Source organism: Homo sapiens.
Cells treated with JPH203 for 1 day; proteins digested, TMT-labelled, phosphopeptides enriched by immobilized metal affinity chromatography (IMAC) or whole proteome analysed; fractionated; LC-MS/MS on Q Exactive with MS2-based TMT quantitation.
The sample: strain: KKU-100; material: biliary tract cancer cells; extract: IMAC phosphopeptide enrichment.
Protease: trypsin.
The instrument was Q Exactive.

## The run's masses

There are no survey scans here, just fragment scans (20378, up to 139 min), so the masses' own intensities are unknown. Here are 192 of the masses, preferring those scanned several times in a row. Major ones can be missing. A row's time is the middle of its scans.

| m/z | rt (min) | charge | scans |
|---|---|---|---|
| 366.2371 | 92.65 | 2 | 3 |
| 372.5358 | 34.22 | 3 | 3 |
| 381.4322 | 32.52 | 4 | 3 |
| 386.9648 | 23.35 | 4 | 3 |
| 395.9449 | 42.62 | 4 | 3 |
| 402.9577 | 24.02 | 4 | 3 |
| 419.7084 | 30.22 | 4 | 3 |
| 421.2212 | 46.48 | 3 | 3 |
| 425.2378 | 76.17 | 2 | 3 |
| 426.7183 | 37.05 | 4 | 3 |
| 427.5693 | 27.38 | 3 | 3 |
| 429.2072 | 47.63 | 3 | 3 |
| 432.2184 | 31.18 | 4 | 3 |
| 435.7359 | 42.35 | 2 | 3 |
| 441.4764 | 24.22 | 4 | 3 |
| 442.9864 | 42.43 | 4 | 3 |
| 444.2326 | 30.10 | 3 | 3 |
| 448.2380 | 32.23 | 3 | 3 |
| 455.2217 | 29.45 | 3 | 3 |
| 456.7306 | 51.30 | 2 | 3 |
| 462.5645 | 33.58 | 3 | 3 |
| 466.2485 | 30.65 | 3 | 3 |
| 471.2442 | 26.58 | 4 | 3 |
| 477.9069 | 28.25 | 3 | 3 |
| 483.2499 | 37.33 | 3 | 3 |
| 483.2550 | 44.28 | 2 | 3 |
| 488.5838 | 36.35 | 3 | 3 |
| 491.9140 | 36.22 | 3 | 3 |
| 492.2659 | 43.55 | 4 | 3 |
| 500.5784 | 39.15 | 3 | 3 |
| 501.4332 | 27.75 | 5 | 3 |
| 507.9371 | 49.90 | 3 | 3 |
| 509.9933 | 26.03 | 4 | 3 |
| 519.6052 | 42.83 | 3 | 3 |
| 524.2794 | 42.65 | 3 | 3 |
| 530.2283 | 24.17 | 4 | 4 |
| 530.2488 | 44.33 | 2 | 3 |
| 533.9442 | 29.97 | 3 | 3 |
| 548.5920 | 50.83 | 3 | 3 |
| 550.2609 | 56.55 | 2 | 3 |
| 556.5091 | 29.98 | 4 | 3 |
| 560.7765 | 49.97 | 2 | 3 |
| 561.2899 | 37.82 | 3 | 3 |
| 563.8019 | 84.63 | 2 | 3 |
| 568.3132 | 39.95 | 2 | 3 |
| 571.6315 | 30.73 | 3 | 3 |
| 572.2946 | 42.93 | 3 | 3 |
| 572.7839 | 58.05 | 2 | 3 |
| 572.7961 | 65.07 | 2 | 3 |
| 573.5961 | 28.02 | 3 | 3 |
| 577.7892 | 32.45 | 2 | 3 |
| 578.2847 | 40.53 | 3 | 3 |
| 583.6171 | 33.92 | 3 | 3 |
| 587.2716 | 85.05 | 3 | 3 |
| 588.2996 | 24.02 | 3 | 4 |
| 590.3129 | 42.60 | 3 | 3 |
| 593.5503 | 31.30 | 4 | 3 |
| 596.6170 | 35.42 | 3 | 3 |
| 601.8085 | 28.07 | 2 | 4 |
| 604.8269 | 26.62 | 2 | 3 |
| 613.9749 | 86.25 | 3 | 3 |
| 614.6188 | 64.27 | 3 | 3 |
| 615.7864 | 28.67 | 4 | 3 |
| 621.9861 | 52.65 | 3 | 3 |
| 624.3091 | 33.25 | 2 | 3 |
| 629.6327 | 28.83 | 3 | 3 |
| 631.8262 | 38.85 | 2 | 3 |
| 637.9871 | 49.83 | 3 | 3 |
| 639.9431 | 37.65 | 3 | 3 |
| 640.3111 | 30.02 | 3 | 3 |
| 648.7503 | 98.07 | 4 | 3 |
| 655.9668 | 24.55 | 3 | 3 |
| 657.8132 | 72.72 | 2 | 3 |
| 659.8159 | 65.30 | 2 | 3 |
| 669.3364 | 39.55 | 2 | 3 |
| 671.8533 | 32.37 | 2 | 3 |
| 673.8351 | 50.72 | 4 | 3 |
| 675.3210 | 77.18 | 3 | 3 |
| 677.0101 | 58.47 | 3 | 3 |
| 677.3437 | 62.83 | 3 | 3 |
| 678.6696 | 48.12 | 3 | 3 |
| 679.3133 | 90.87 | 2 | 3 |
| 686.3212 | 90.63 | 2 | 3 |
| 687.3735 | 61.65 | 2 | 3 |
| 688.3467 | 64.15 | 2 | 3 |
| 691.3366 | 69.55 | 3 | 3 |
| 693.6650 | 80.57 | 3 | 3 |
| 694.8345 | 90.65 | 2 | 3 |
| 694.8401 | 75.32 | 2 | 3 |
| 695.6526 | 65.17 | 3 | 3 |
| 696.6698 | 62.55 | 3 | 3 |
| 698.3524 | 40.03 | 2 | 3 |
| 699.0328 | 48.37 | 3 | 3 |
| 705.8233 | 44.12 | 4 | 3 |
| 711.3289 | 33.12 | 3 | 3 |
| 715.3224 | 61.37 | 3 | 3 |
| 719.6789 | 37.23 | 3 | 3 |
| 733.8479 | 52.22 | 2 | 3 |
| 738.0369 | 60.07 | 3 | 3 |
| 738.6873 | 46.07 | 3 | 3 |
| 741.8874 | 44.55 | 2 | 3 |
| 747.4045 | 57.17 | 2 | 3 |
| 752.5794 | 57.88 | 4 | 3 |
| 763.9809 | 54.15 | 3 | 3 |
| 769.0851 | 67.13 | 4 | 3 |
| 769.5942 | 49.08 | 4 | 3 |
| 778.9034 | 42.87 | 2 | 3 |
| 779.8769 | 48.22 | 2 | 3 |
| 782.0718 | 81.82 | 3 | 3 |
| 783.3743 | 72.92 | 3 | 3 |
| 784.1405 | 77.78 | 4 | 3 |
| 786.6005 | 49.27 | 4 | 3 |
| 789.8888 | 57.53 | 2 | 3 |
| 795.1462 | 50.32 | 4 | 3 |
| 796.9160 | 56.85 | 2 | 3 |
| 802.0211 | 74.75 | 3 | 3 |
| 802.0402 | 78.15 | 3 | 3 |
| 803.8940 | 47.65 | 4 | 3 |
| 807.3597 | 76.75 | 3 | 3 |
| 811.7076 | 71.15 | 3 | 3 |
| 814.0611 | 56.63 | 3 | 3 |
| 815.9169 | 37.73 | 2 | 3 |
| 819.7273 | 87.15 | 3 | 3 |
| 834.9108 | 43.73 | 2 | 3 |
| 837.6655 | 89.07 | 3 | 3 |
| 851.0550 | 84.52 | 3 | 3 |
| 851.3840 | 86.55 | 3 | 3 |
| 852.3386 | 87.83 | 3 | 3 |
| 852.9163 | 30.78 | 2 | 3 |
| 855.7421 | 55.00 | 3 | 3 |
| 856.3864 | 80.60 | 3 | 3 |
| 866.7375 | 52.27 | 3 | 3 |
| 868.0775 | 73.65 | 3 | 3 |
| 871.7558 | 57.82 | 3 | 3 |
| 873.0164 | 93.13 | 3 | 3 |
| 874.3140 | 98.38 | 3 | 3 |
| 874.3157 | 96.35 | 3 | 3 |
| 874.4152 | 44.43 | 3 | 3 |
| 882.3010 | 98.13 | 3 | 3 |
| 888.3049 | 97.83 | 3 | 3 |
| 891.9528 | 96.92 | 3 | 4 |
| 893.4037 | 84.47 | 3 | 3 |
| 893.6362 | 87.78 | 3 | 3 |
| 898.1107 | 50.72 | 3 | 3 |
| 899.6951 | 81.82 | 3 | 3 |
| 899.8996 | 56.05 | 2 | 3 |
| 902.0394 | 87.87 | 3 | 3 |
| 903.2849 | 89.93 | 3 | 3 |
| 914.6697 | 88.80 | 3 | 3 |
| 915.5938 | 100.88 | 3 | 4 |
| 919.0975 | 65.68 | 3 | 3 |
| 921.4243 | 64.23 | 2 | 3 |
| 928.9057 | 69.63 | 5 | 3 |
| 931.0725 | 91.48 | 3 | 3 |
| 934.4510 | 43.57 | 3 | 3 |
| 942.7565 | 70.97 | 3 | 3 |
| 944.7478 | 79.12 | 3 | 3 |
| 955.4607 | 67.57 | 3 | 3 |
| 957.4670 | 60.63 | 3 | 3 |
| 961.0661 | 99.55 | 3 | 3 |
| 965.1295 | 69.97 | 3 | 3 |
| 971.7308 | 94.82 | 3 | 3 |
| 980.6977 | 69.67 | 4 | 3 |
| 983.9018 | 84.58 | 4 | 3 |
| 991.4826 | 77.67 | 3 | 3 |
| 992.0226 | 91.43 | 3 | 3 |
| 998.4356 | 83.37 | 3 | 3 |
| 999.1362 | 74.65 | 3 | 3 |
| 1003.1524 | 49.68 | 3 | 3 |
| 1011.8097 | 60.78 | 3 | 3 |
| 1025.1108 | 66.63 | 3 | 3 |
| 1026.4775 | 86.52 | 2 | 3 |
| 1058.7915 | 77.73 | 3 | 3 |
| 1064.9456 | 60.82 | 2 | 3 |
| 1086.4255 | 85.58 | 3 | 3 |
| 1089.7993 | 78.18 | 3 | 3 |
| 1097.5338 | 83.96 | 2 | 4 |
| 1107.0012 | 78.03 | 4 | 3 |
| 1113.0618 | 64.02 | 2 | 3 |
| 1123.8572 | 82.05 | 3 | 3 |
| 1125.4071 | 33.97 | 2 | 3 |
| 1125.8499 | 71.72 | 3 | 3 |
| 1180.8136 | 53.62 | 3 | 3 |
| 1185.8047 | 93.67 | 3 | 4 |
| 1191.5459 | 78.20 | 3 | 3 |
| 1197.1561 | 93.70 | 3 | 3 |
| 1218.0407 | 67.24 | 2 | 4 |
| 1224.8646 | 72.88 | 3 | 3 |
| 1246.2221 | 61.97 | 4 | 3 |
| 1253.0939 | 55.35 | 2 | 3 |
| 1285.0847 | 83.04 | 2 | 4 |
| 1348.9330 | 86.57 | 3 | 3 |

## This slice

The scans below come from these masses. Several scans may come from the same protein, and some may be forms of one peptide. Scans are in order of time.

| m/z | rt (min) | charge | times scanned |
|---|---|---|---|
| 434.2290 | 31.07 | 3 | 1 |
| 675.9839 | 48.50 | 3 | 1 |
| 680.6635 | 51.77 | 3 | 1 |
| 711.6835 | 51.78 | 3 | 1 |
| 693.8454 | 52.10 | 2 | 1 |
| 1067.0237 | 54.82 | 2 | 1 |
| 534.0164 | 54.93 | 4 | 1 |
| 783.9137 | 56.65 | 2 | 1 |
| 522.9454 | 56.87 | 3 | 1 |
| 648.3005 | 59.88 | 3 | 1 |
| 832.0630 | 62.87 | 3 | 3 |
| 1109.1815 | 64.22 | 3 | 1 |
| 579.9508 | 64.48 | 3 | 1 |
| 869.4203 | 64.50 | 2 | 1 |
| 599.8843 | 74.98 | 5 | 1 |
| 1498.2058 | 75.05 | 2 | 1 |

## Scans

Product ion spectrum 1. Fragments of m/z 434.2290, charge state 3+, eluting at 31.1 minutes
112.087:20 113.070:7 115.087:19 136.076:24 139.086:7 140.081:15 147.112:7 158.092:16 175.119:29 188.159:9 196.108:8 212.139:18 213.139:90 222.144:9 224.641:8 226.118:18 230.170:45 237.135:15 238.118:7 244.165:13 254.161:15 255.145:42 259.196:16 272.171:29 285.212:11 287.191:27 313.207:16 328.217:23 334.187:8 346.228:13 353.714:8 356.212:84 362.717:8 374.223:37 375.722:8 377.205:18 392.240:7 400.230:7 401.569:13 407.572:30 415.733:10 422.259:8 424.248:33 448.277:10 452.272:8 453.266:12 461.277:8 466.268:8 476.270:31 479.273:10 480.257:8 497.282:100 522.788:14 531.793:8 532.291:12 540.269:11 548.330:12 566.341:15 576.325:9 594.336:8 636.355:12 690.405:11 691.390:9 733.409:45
Proposed sequence: [TMT6plex]-GS[Phospho]PPPPQRR, probability 0.99
From: Leucine-zipper-like transcriptional regulator 1 (LZTR1, Q8N653)
Marked peaks: y1 (175.119), y6++ (375.722), y7++ (424.248), b1 (287.191), y1-NH3 (158.092), y2-H2O (313.207), y5-NH3 (636.355), y6-NH3 (733.409), y7-NH3++ (415.733), b2-H3PO4 (356.212), b3-H3PO4 (453.266), a1 (259.196), precursor-H3PO4+++ (401.569), internal-PPQR (479.273), internal-PPPQR (576.325), Imm-R-NH3 (112.087), cleaved tag (230.170)

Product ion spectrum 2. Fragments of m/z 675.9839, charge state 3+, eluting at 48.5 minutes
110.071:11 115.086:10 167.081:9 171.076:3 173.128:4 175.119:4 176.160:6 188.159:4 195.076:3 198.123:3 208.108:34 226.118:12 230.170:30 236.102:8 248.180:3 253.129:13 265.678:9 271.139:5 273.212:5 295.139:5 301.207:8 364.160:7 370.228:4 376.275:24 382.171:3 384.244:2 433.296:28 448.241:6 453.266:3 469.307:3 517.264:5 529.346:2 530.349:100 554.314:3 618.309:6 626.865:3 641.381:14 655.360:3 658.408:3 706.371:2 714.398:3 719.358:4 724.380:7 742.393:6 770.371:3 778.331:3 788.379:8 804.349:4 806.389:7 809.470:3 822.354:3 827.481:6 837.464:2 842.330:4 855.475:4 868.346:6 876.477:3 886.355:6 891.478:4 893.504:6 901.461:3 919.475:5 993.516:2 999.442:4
Proposed sequence: [TMT6plex]-AM[Oxidation]S[Phospho]TTSISS[Phospho]PQPGK[TMT6plex], probability 0.55; else [TMT6plex]-AM[Oxidation]S[Phospho]TTSIS[Phospho]SPQPGK[TMT6plex], probability 0.15; else [TMT6plex]-AM[Oxidation]ST[Phospho]TSISS[Phospho]PQPGK[TMT6plex], probability 0.15; else something else, probability 0.15
From: Drebrin-like protein (DBNL, Q9UJU6)
Marked peaks (top candidate): y1 (376.275), y2 (433.296), y3 (530.349), y3++ (265.678), y4 (658.408), b1 (301.207), b2 (448.241), y4-NH3 (641.381), b2-CH4SO (384.244), b3-H3PO4 (517.264), b4-H3PO4 (618.309), b5-H3PO4 (719.358), b6-H3PO4 (806.389), b6-H2O (886.355), b7-H3PO4 (919.475), b7-H2O (999.442), a1 (273.212), internal-PQ-CO (198.123), internal-PQ (226.118), cleaved tag (230.170)

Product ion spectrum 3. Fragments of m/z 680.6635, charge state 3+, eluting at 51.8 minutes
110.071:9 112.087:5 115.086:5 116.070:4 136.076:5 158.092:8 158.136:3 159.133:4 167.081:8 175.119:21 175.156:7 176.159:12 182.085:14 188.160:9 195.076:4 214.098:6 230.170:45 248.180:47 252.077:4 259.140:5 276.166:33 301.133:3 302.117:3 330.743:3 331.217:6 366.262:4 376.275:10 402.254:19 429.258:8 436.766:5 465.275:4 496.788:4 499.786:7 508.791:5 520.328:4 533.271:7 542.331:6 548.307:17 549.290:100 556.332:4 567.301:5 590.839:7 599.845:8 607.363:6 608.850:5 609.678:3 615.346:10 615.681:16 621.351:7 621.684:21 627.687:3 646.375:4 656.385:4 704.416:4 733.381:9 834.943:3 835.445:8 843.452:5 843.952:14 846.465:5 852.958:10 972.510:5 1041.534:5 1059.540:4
Proposed sequence: [TMT6plex]-TK[TMT6plex]DS[Phospho]GS[Phospho]ISLQETR, probability 0.90; else [TMT6plex]-TK[TMT6plex]DS[Phospho]GSIS[Phospho]LQETR, probability 0.05
From: STE20-like serine/threonine-protein kinase (SLK, Q9H2G2)
Marked peaks (top candidate): y1 (175.119), y2 (276.166), y4 (533.271), y6 (733.381), y7 (846.465), b1 (331.217), b3++ (402.254), y1-NH3 (158.092), y2-NH3 (259.140), y9-H3PO4 (972.510), b4-H3PO4++ (436.766), b5-H3PO4++ (465.275), Imm-R-NH3 (112.087), cleaved tag (230.170)

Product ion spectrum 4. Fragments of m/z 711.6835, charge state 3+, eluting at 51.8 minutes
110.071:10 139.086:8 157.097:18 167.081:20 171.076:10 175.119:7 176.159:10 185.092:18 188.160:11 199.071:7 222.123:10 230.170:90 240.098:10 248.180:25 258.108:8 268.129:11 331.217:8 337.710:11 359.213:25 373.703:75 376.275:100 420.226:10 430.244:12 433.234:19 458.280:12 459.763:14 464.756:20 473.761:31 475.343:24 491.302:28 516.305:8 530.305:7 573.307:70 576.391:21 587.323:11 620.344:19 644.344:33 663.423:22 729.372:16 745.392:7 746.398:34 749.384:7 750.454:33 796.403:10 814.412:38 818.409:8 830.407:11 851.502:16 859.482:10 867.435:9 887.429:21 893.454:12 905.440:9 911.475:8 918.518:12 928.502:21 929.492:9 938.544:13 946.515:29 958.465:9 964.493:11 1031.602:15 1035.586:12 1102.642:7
Proposed sequence: [TMT6plex]-RASSDLSIASS[Phospho]EEDK[TMT6plex], probability 0.65; else [TMT6plex]-RASSDLSIAS[Phospho]SEEDK[TMT6plex], probability 0.25
From: STE20-like serine/threonine-protein kinase (SLK, Q9H2G2)
Marked peaks (top candidate): y1 (376.275), y2 (491.302), y3 (620.344), y4 (749.384), b5 (746.398), b5++ (373.703), b6 (859.482), b6++ (430.244), b7 (946.515), b7++ (473.761), b8++ (530.305), y5-H3PO4 (818.409), y6-H3PO4 (905.440), b5-NH3 (729.372), b7-H2O (928.502), b7-NH3 (929.492), b7-H2O++ (464.756), b14-H3PO4++ (830.407), a7 (918.518), cleaved tag (230.170)

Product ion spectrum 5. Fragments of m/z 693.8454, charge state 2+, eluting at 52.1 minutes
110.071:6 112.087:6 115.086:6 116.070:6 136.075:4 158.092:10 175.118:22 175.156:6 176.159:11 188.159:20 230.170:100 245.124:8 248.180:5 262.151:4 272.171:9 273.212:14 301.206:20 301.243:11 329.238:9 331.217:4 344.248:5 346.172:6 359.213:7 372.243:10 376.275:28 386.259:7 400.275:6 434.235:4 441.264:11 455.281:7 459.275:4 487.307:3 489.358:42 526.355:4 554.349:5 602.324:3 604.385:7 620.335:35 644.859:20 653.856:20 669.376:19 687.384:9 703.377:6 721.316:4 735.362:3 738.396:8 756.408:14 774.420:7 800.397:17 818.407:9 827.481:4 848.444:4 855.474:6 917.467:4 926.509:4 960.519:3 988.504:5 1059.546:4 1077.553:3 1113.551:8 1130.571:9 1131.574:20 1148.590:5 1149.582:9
Proposed sequence: [TMT6plex]-AAS[Phospho]LDSVATSR, probability 0.99
From: Angiomotin-like protein 2 (AMOTL2, Q9Y2J4)
Marked peaks: y1 (175.118), y2 (262.151), y4 (434.235), y6 (620.335), y7 (735.362), y8 (848.444), b1 (301.206), b2 (372.243), y1-NH3 (158.092), y2-NH3 (245.124), y3-NH3 (346.172), y6-H2O (602.324), y9-H3PO4 (917.467), y10-H3PO4 (988.504), b3-H3PO4 (441.264), b4-H3PO4 (554.349), b5-H3PO4 (669.376), b6-H3PO4 (756.408), b7-H3PO4 (855.474), b8-H3PO4 (926.509), a1 (273.212), a2 (344.248), precursor-H3PO4++ (644.859), Imm-R-NH3 (112.087), cleaved tag (230.170)

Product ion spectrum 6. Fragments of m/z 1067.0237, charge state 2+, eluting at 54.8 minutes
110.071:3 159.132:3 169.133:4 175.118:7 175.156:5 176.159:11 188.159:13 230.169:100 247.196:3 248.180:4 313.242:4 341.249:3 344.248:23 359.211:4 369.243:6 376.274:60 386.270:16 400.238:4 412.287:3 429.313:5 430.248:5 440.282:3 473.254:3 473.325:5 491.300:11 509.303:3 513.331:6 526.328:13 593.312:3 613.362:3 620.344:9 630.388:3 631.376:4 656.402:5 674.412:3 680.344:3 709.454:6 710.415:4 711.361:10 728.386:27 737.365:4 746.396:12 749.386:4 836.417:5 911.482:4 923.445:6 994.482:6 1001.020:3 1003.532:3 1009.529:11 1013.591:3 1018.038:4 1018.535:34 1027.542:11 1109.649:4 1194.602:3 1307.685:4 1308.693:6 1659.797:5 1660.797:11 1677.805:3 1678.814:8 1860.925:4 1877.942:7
Proposed sequence: [TMT6plex]-RAS[Phospho]SDLSIASSEEDK[TMT6plex], probability 0.40; else [TMT6plex]-RASSDLS[Phospho]IASSEEDK[TMT6plex], probability 0.35; else [TMT6plex]-RASS[Phospho]DLSIASSEEDK[TMT6plex], probability 0.25
From: STE20-like serine/threonine-protein kinase (SLK, Q9H2G2)
Marked peaks (top candidate): y1 (376.274), y2 (491.300), y3 (620.344), y4 (749.386), y5 (836.417), y6 (923.445), y7 (994.482), y9 (1194.602), y10 (1307.685), b1 (386.270), b2-NH3 (440.282), b3-H3PO4 (526.328), b4-H3PO4 (613.362), b5-H3PO4 (728.386), b14-H3PO4 (1659.797), a2 (429.313), precursor-H3PO4++ (1018.038), cleaved tag (230.169), y10 isotope (1308.693)

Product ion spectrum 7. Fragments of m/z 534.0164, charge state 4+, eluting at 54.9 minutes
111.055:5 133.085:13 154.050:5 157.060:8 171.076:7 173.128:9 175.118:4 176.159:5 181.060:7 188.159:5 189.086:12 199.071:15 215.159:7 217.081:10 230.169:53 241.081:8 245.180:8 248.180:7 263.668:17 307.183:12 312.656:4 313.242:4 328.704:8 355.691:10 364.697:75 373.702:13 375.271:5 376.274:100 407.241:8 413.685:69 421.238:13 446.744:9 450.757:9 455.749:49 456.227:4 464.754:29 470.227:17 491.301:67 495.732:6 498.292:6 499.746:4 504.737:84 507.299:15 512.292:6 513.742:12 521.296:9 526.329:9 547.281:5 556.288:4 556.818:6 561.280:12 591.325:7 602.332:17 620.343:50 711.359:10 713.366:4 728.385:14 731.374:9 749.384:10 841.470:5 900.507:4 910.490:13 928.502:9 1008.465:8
Proposed sequence: [TMT6plex]-RAS[Phospho]SDLSIASSEEDK[TMT6plex], probability 0.98
From: STE20-like serine/threonine-protein kinase (SLK, Q9H2G2)
Marked peaks: y1 (376.274), y2 (491.301), y3 (620.343), y4 (749.384), b3++ (312.656), b5++ (413.685), b6++ (470.227), b7++ (513.742), y3-H2O (602.332), y4-H2O (731.374), b3-H3PO4 (526.329), b3-H3PO4++ (263.668), b4-H3PO4++ (307.183), b5-H3PO4 (728.385), b5-H3PO4++ (364.697), b6-H3PO4 (841.470), b6-H3PO4++ (421.238), b7-H3PO4 (928.502), b7-H2O (1008.465), b7-H3PO4++ (464.754), b7-H2O++ (504.737), b8-H3PO4++ (521.296), b8-H2O++ (561.280), b9-H3PO4++ (556.818), internal-SE-CO (189.086), internal-SE-H2O (199.071), internal-SE (217.081), cleaved tag (230.169)

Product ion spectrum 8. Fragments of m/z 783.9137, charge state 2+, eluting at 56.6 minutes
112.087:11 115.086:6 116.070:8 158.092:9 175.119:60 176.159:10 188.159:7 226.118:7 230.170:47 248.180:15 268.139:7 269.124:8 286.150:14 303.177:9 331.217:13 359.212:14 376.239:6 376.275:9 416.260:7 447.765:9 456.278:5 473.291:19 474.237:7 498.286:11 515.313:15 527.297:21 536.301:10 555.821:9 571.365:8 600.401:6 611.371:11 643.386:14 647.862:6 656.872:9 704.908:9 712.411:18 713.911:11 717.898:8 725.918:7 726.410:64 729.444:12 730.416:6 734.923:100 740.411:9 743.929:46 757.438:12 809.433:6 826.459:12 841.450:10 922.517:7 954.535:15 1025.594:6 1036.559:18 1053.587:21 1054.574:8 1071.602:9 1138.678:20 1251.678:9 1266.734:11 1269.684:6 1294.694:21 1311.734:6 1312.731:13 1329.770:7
Proposed sequence: [TMT6plex]-ERLES[Phospho]LNIQR, probability 0.99
From: Eukaryotic translation initiation factor 3 subunit A (EIF3A, Q14152)
Marked peaks: y1 (175.119), y2 (303.177), y3 (416.260), y5 (643.386), b1 (359.212), b2 (515.313), b4 (757.438), y1-NH3 (158.092), y2-NH3 (286.150), y6-H3PO4 (712.411), y7-H3PO4 (841.450), y8-H3PO4 (954.535), y9-H3PO4++ (555.821), b2-NH3 (498.286), b3-NH3 (611.371), b4-NH3 (740.411), b5-H3PO4 (826.459), b7-H3PO4 (1053.587), b7-H3PO4++ (527.297), b9-H3PO4++ (647.862), a1 (331.217), a3 (600.401), a4 (729.444), precursor-H3PO4++ (734.923), Imm-R-NH3 (112.087), cleaved tag (230.170)

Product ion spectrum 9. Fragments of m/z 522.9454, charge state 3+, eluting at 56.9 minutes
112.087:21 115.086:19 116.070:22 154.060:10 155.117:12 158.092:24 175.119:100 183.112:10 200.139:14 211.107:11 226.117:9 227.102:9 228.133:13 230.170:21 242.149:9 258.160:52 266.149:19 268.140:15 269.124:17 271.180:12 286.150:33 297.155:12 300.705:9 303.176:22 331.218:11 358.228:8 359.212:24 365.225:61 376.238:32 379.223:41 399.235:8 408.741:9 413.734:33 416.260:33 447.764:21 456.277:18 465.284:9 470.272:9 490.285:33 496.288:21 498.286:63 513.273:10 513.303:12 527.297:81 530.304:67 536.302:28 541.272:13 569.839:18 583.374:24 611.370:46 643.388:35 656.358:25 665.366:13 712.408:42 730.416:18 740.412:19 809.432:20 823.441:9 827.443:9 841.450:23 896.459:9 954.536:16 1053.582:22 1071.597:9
The same neutral mass as scan 8, at another charge and at about the same time. Shared peaks include scan 8's b1, y1, y2, y3 and y5.
Proposed sequence: [TMT6plex]-ERLES[Phospho]LNIQR, probability 0.99
From: Eukaryotic translation initiation factor 3 subunit A (EIF3A, Q14152)
Marked peaks: y1 (175.119), y2 (303.176), y3 (416.260), y4 (530.304), y5 (643.388), b1 (359.212), b2++ (258.160), b4++ (379.223), y1-NH3 (158.092), y2-NH3 (286.150), y3-NH3 (399.235), y4-NH3 (513.273), y6-H3PO4 (712.408), y7-H3PO4 (841.450), y8-H3PO4 (954.536), b2-NH3 (498.286), b3-NH3 (611.370), b4-NH3 (740.412), b5-H3PO4++ (413.734), b6-H3PO4++ (470.272), b7-H3PO4 (1053.582), b7-H3PO4++ (527.297), a1 (331.218), precursor-H3PO4+++ (490.285), internal-LN-CO (200.139), internal-LN (228.133), internal-IQ (242.149), Imm-R-NH3 (112.087), cleaved tag (230.170)

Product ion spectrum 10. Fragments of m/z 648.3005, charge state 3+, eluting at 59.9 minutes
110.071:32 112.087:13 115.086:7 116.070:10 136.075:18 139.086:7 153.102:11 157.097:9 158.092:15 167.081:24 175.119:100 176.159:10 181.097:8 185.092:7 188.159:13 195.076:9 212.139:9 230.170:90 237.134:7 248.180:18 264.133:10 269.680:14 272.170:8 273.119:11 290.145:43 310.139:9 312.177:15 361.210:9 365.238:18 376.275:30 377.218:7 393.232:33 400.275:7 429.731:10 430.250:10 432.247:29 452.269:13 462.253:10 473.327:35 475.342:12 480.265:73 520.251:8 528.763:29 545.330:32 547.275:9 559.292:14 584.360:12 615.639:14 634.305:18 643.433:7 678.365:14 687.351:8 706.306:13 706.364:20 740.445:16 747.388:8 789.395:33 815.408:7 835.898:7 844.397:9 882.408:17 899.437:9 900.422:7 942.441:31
Proposed sequence: [TMT6plex]-YSPET[Phospho]PPRWTEDR, probability 0.99
From: RANBP2-like and GRIP domain-containing protein 5/6 (RGPD5, Q99666) (or a close relative)
Marked peaks: y1 (175.119), y2 (290.145), y8++ (528.763), b1 (393.232), b2 (480.265), b4 (706.364), y1-NH3 (158.092), y2-NH3 (273.119), y6-H2O (844.397), y7-NH3 (942.441), y8-NH3++ (520.251), b2-H2O (462.253), b5-H3PO4 (789.395), b12-H3PO4++ (835.898), a1 (365.238), a2 (452.269), a4 (678.365), precursor-H3PO4+++ (615.639), internal-SP-CO (157.097), internal-SP-H2O (167.081), internal-SP (185.092), Imm-R-NH3 (112.087), Imm-Y (136.075), cleaved tag (230.170)

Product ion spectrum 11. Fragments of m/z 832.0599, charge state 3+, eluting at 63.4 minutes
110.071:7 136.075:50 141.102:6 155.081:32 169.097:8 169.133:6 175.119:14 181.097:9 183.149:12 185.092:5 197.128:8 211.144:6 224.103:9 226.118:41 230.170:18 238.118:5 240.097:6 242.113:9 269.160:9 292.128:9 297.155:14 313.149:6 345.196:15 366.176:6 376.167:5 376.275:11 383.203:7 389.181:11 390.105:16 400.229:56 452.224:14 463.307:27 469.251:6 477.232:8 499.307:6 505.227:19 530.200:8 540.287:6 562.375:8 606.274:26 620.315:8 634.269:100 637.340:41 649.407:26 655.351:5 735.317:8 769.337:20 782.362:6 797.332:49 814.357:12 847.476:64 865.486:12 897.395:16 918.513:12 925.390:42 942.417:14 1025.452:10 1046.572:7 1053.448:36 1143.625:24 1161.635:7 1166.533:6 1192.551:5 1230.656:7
Proposed sequence: [TMT6plex]-DC[Carbamidomethyl]EYQQISPGAAPLPAS[Phospho]PGAR, probability 0.99
From: Palmitoyltransferase ZDHHC18 (ZDHHC18, Q9NUE0)
Marked peaks: y1 (175.119), y4 (400.229), y7 (735.317), b1 (345.196), b2 (505.227), b3 (634.269), b4 (797.332), b5 (925.390), b6 (1053.448), b7 (1166.533), y4-NH3 (383.203), y5-H3PO4 (469.251), y6-H3PO4 (540.287), y7-H3PO4 (637.340), y9-H3PO4 (847.476), y10-H3PO4 (918.513), y12-H3PO4 (1046.572), y13-H3PO4 (1143.625), y14-H3PO4 (1230.656), a2 (477.232), a3 (606.274), a4 (769.337), a5 (897.395), a6 (1025.452), internal-AP-CO (141.102), internal-PG (155.081), internal-AP (169.097), internal-PL-CO (183.149), internal-SP (185.092), internal-PL (211.144), internal-SPG-H2O (224.103), internal-PGA (226.118), internal-SPG (242.113), internal-YQ (292.128), internal-PGAA (297.155), internal-SPGA (313.149), Imm-Y (136.075), cleaved tag (230.170)

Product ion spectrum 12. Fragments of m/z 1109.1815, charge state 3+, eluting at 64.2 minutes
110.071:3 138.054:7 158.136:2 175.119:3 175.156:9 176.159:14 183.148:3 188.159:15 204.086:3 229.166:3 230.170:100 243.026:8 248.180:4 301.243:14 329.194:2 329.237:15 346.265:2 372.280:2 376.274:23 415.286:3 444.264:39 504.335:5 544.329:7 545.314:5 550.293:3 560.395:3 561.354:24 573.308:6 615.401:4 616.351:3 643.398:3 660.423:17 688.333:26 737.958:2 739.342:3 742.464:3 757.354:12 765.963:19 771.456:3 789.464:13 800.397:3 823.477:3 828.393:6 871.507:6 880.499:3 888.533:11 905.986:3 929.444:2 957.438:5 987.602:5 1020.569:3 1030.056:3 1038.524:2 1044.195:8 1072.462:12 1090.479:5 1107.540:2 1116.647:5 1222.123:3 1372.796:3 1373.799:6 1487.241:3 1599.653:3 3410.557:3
Proposed sequence: [TMT6plex]-VDEDS[Phospho]AEDTQS[Phospho]NDGK[TMT6plex]EVVEVGQK[TMT6plex], probability 0.50; else [TMT6plex]-VDEDS[Phospho]AEDT[Phospho]QSNDGK[TMT6plex]EVVEVGQK[TMT6plex], probability 0.45
From: STE20-like serine/threonine-protein kinase (SLK, Q9H2G2)
Marked peaks (top candidate): y1 (376.274), y2 (504.335), y3 (561.354), y4 (660.423), y5 (789.464), y6 (888.533), y7 (987.602), y8 (1116.647), y10++ (765.963), y11++ (823.477), y12++ (880.499), b1 (329.237), b2 (444.264), b3 (573.308), b4 (688.333), y3-NH3 (544.329), y4-NH3 (643.398), y5-H2O (771.456), y6-NH3 (871.507), b5-H3PO4 (757.354), b6-H3PO4 (828.393), b7-H3PO4 (957.438), b8-H3PO4 (1072.462), a1 (301.243), a3 (545.314), internal-GK[TMT6plex] (415.286), cleaved tag (230.170)

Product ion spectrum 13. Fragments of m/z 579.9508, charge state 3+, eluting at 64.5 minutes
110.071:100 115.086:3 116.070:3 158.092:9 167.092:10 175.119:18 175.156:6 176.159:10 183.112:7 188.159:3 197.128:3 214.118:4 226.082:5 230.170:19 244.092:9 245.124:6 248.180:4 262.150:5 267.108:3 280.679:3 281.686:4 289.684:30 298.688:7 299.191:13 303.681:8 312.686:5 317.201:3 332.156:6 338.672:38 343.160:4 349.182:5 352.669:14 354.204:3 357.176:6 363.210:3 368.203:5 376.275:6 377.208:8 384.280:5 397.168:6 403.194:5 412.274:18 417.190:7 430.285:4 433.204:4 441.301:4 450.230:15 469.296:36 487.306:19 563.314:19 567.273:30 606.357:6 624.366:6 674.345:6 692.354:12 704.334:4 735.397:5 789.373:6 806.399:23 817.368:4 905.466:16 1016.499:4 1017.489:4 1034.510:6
Proposed sequence: [TMT6plex]-S[Phospho]LGHEVNELTSSR, probability 0.99
From: Girdin (CCDC88A, Q3V6T2)
Marked peaks: y1 (175.119), y2 (262.150), y3 (349.182), y4 (450.230), y5 (563.314), y6 (692.354), y7 (806.399), y8 (905.466), y9 (1034.510), b1 (397.168), b3 (567.273), b4 (704.334), b4++ (352.669), b5++ (417.190), y1-NH3 (158.092), y2-NH3 (245.124), y3-NH3 (332.156), y4-NH3 (433.204), y6-H2O (674.345), y7-NH3 (789.373), y9-H2O (1016.499), y9-NH3 (1017.489), b2-H3PO4 (412.274), b3-H3PO4 (469.296), b4-H3PO4 (606.357), b4-H3PO4++ (303.681), b5-H3PO4 (735.397), b5-H3PO4++ (368.203), internal-VN (214.118), internal-NE-H2O (226.082), internal-NE (244.092), internal-HE (267.108), internal-EVN (343.160), internal-NEL (357.176), Imm-H (110.071), cleaved tag (230.170)

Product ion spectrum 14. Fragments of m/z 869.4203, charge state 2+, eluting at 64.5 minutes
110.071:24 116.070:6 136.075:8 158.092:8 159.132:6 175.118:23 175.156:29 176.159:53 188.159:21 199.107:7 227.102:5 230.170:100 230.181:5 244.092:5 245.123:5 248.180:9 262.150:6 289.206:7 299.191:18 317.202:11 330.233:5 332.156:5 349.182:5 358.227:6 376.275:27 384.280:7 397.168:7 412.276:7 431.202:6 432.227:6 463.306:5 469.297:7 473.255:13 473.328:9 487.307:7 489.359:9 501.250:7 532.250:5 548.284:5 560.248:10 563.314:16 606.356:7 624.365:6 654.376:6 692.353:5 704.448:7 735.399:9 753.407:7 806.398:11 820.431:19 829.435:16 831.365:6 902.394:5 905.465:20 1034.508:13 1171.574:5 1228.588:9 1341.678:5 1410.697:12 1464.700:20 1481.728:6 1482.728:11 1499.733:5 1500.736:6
Same neutral mass as scan 13, in a different charge state and at about the same time. The peaks in common include scan 13's y1, y2, y3, y5, y6, y7, y8 and y9.
Proposed sequence: [TMT6plex]-S[Phospho]LGHEVNELTSSR, probability 0.99
From: Girdin (CCDC88A, Q3V6T2)
Marked peaks: y1 (175.118), y2 (262.150), y3 (349.182), y5 (563.314), y6 (692.353), y7 (806.398), y8 (905.465), y9 (1034.508), y10 (1171.574), y11 (1228.588), y12 (1341.678), b1 (397.168), y1-NH3 (158.092), y2-NH3 (245.123), y3-NH3 (332.156), b2-H3PO4 (412.276), b3-H3PO4 (469.297), b4-H3PO4 (606.356), b5-H3PO4 (735.399), precursor-H3PO4++ (820.431), Imm-H (110.071), cleaved tag (230.170)

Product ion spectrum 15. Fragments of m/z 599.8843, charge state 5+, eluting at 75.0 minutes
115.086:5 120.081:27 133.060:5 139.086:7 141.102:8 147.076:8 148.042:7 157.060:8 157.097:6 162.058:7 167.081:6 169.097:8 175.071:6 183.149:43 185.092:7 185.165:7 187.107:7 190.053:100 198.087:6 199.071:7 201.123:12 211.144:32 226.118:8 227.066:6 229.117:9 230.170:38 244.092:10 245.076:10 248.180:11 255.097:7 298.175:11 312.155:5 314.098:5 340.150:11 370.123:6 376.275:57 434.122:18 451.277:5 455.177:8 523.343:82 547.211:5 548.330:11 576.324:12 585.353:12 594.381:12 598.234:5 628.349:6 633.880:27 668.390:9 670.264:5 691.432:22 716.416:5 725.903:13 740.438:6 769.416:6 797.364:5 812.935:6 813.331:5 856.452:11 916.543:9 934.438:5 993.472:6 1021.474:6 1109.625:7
Proposed sequence: [Acetyl]-M[Oxidation]EDLDQSPLVSSSDS[Phospho]PPRPQPAFK[TMT6plex], probability 0.99
From: Reticulon-4 (RTN4, Q9NQC3)
Marked peaks: y1 (376.275), y2 (523.343), y3 (594.381), y4 (691.432), y6 (916.543), y8++ (585.353), y9++ (633.880), b1 (190.053), b3 (434.122), b4 (547.211), y10-H3PO4++ (668.390), y11-H3PO4++ (725.903), y12-H3PO4++ (769.416), y13-H3PO4++ (812.935), y14-H3PO4++ (856.452), b2-CH4SO (255.097), b3-CH4SO (370.123), b5-CH4SO (598.234), a1 (162.058), internal-PA-CO (141.102), internal-SS-CO (147.076), internal-SS-H2O (157.060), internal-SP-CO (157.097), internal-SP-H2O (167.081), internal-PA (169.097), internal-SS (175.071), internal-PL-CO (183.149), internal-SP (185.092), internal-VS (187.107), internal-DL-CO (201.123), internal-PL (211.144), internal-PQ (226.118), internal-ED-H2O (227.066), internal-DL (229.117), internal-DQ (244.092), internal-ED (245.076), internal-SPL (298.175), internal-PPRPQ (576.324), Imm-F (120.081), cleaved tag (230.170)

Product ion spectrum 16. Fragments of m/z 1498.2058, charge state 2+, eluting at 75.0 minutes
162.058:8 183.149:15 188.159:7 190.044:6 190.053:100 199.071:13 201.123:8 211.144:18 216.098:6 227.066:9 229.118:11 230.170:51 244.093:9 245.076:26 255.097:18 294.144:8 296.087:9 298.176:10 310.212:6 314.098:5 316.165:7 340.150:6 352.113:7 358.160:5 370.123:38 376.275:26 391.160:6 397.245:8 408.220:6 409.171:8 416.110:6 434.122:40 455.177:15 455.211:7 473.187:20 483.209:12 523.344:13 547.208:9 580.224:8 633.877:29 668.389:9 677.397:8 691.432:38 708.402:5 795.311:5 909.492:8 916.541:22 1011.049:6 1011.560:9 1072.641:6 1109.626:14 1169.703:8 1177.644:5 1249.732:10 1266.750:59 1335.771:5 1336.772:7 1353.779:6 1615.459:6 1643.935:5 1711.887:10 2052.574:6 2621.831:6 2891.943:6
The same neutral mass as scan 15, at another charge and at about the same time. The peaks in common include that scan's b1, b3, b4, y1, y2, y4 and y6.
Proposed sequence: [Acetyl]-M[Oxidation]EDLDQSPLVSSSDS[Phospho]PPRPQPAFK[TMT6plex], probability 0.60; else [Acetyl]-M[Oxidation]EDLDQSPLVSSS[Phospho]DSPPRPQPAFK[TMT6plex], probability 0.20; else [Acetyl]-M[Oxidation]EDLDQSPLVSS[Phospho]SDSPPRPQPAFK[TMT6plex], probability 0.10; else [Acetyl]-M[Oxidation]EDLDQSPLVS[Phospho]SSDSPPRPQPAFK[TMT6plex], probability 0.10
From: Reticulon-4 (RTN4, Q9NQC3)
Marked peaks (top candidate): y1 (376.275), y2 (523.344), y4 (691.432), y6 (916.541), y7 (1072.641), y8 (1169.703), y9 (1266.750), b1 (190.053), b3 (434.122), b4 (547.208), y9-NH3 (1249.732), y10-H3PO4 (1335.771), y14-H3PO4 (1711.887), y17-H3PO4++ (1011.049), b2-CH4SO (255.097), b3-CH4SO (370.123), b3-H2O (416.110), b4-CH4SO (483.209), a1 (162.058), internal-PL-CO (183.149), internal-DL-CO (201.123), internal-PL (211.144), internal-QS (216.098), internal-ED-H2O (227.066), internal-DL (229.118), internal-DQ (244.093), internal-ED (245.076), internal-SPL (298.176), internal-PLV (310.212), internal-PAF (316.165), internal-EDL-H2O (340.150), internal-EDL (358.160), internal-SPLV (397.245), internal-EDLD (473.187), cleaved tag (230.170), y17-H3PO4++ isotope (1011.560), y10-H3PO4 isotope (1336.772)

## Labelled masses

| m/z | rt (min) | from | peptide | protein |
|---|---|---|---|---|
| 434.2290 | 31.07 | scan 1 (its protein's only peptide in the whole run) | [TMT6plex]-GS[Phospho]PPPPQRR | LZTR1 (rests on one peptide) |
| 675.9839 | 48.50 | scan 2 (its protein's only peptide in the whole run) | [TMT6plex]-AM[Oxidation]S[Phospho]TTSISS[Phospho]PQPGK[TMT6plex] (site uncertain) | DBNL (rests on one peptide) |
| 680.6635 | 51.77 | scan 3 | [TMT6plex]-TK[TMT6plex]DS[Phospho]GS[Phospho]ISLQETR (site uncertain) | SLK |
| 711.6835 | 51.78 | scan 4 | [TMT6plex]-RASSDLSIASS[Phospho]EEDK[TMT6plex] (site uncertain) | SLK |
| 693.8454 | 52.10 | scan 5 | [TMT6plex]-AAS[Phospho]LDSVATSR | AMOTL2 |
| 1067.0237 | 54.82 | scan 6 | [TMT6plex]-RAS[Phospho]SDLSIASSEEDK[TMT6plex] (site uncertain) | SLK |
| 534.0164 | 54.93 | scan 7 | [TMT6plex]-RAS[Phospho]SDLSIASSEEDK[TMT6plex] | SLK |
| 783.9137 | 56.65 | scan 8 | [TMT6plex]-ERLES[Phospho]LNIQR | EIF3A |
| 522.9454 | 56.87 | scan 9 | [TMT6plex]-ERLES[Phospho]LNIQR | EIF3A |
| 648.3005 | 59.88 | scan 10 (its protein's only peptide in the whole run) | [TMT6plex]-YSPET[Phospho]PPRWTEDR | RGPD5 (or a close relative) (rests on one peptide) |
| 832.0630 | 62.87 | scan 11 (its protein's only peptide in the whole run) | [TMT6plex]-DC[Carbamidomethyl]EYQQISPGAAPLPAS[Phospho]PGAR | ZDHHC18 (rests on one peptide) |
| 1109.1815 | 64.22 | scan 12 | [TMT6plex]-VDEDS[Phospho]AEDTQS[Phospho]NDGK[TMT6plex]EVVEVGQK[TMT6plex] (site uncertain) | SLK |
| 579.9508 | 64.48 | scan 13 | [TMT6plex]-S[Phospho]LGHEVNELTSSR | CCDC88A |
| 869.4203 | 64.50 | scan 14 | [TMT6plex]-S[Phospho]LGHEVNELTSSR | CCDC88A |
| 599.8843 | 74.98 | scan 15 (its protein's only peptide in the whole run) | [Acetyl]-M[Oxidation]EDLDQSPLVSSSDS[Phospho]PPRPQPAFK[TMT6plex] | RTN4 (rests on one peptide) |
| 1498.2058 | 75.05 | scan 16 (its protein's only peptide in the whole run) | [Acetyl]-M[Oxidation]EDLDQSPLVSSSDS[Phospho]PPRPQPAFK[TMT6plex] (site uncertain) | RTN4 (rests on one peptide) |

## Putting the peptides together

- Scans 3, 4, 6, 7 and 12: 3 peptides of STE20-like serine/threonine-protein kinase (SLK, Q9H2G2). These scans cover residues 338-352, 561-583 and 774-786 of its 1235 residues.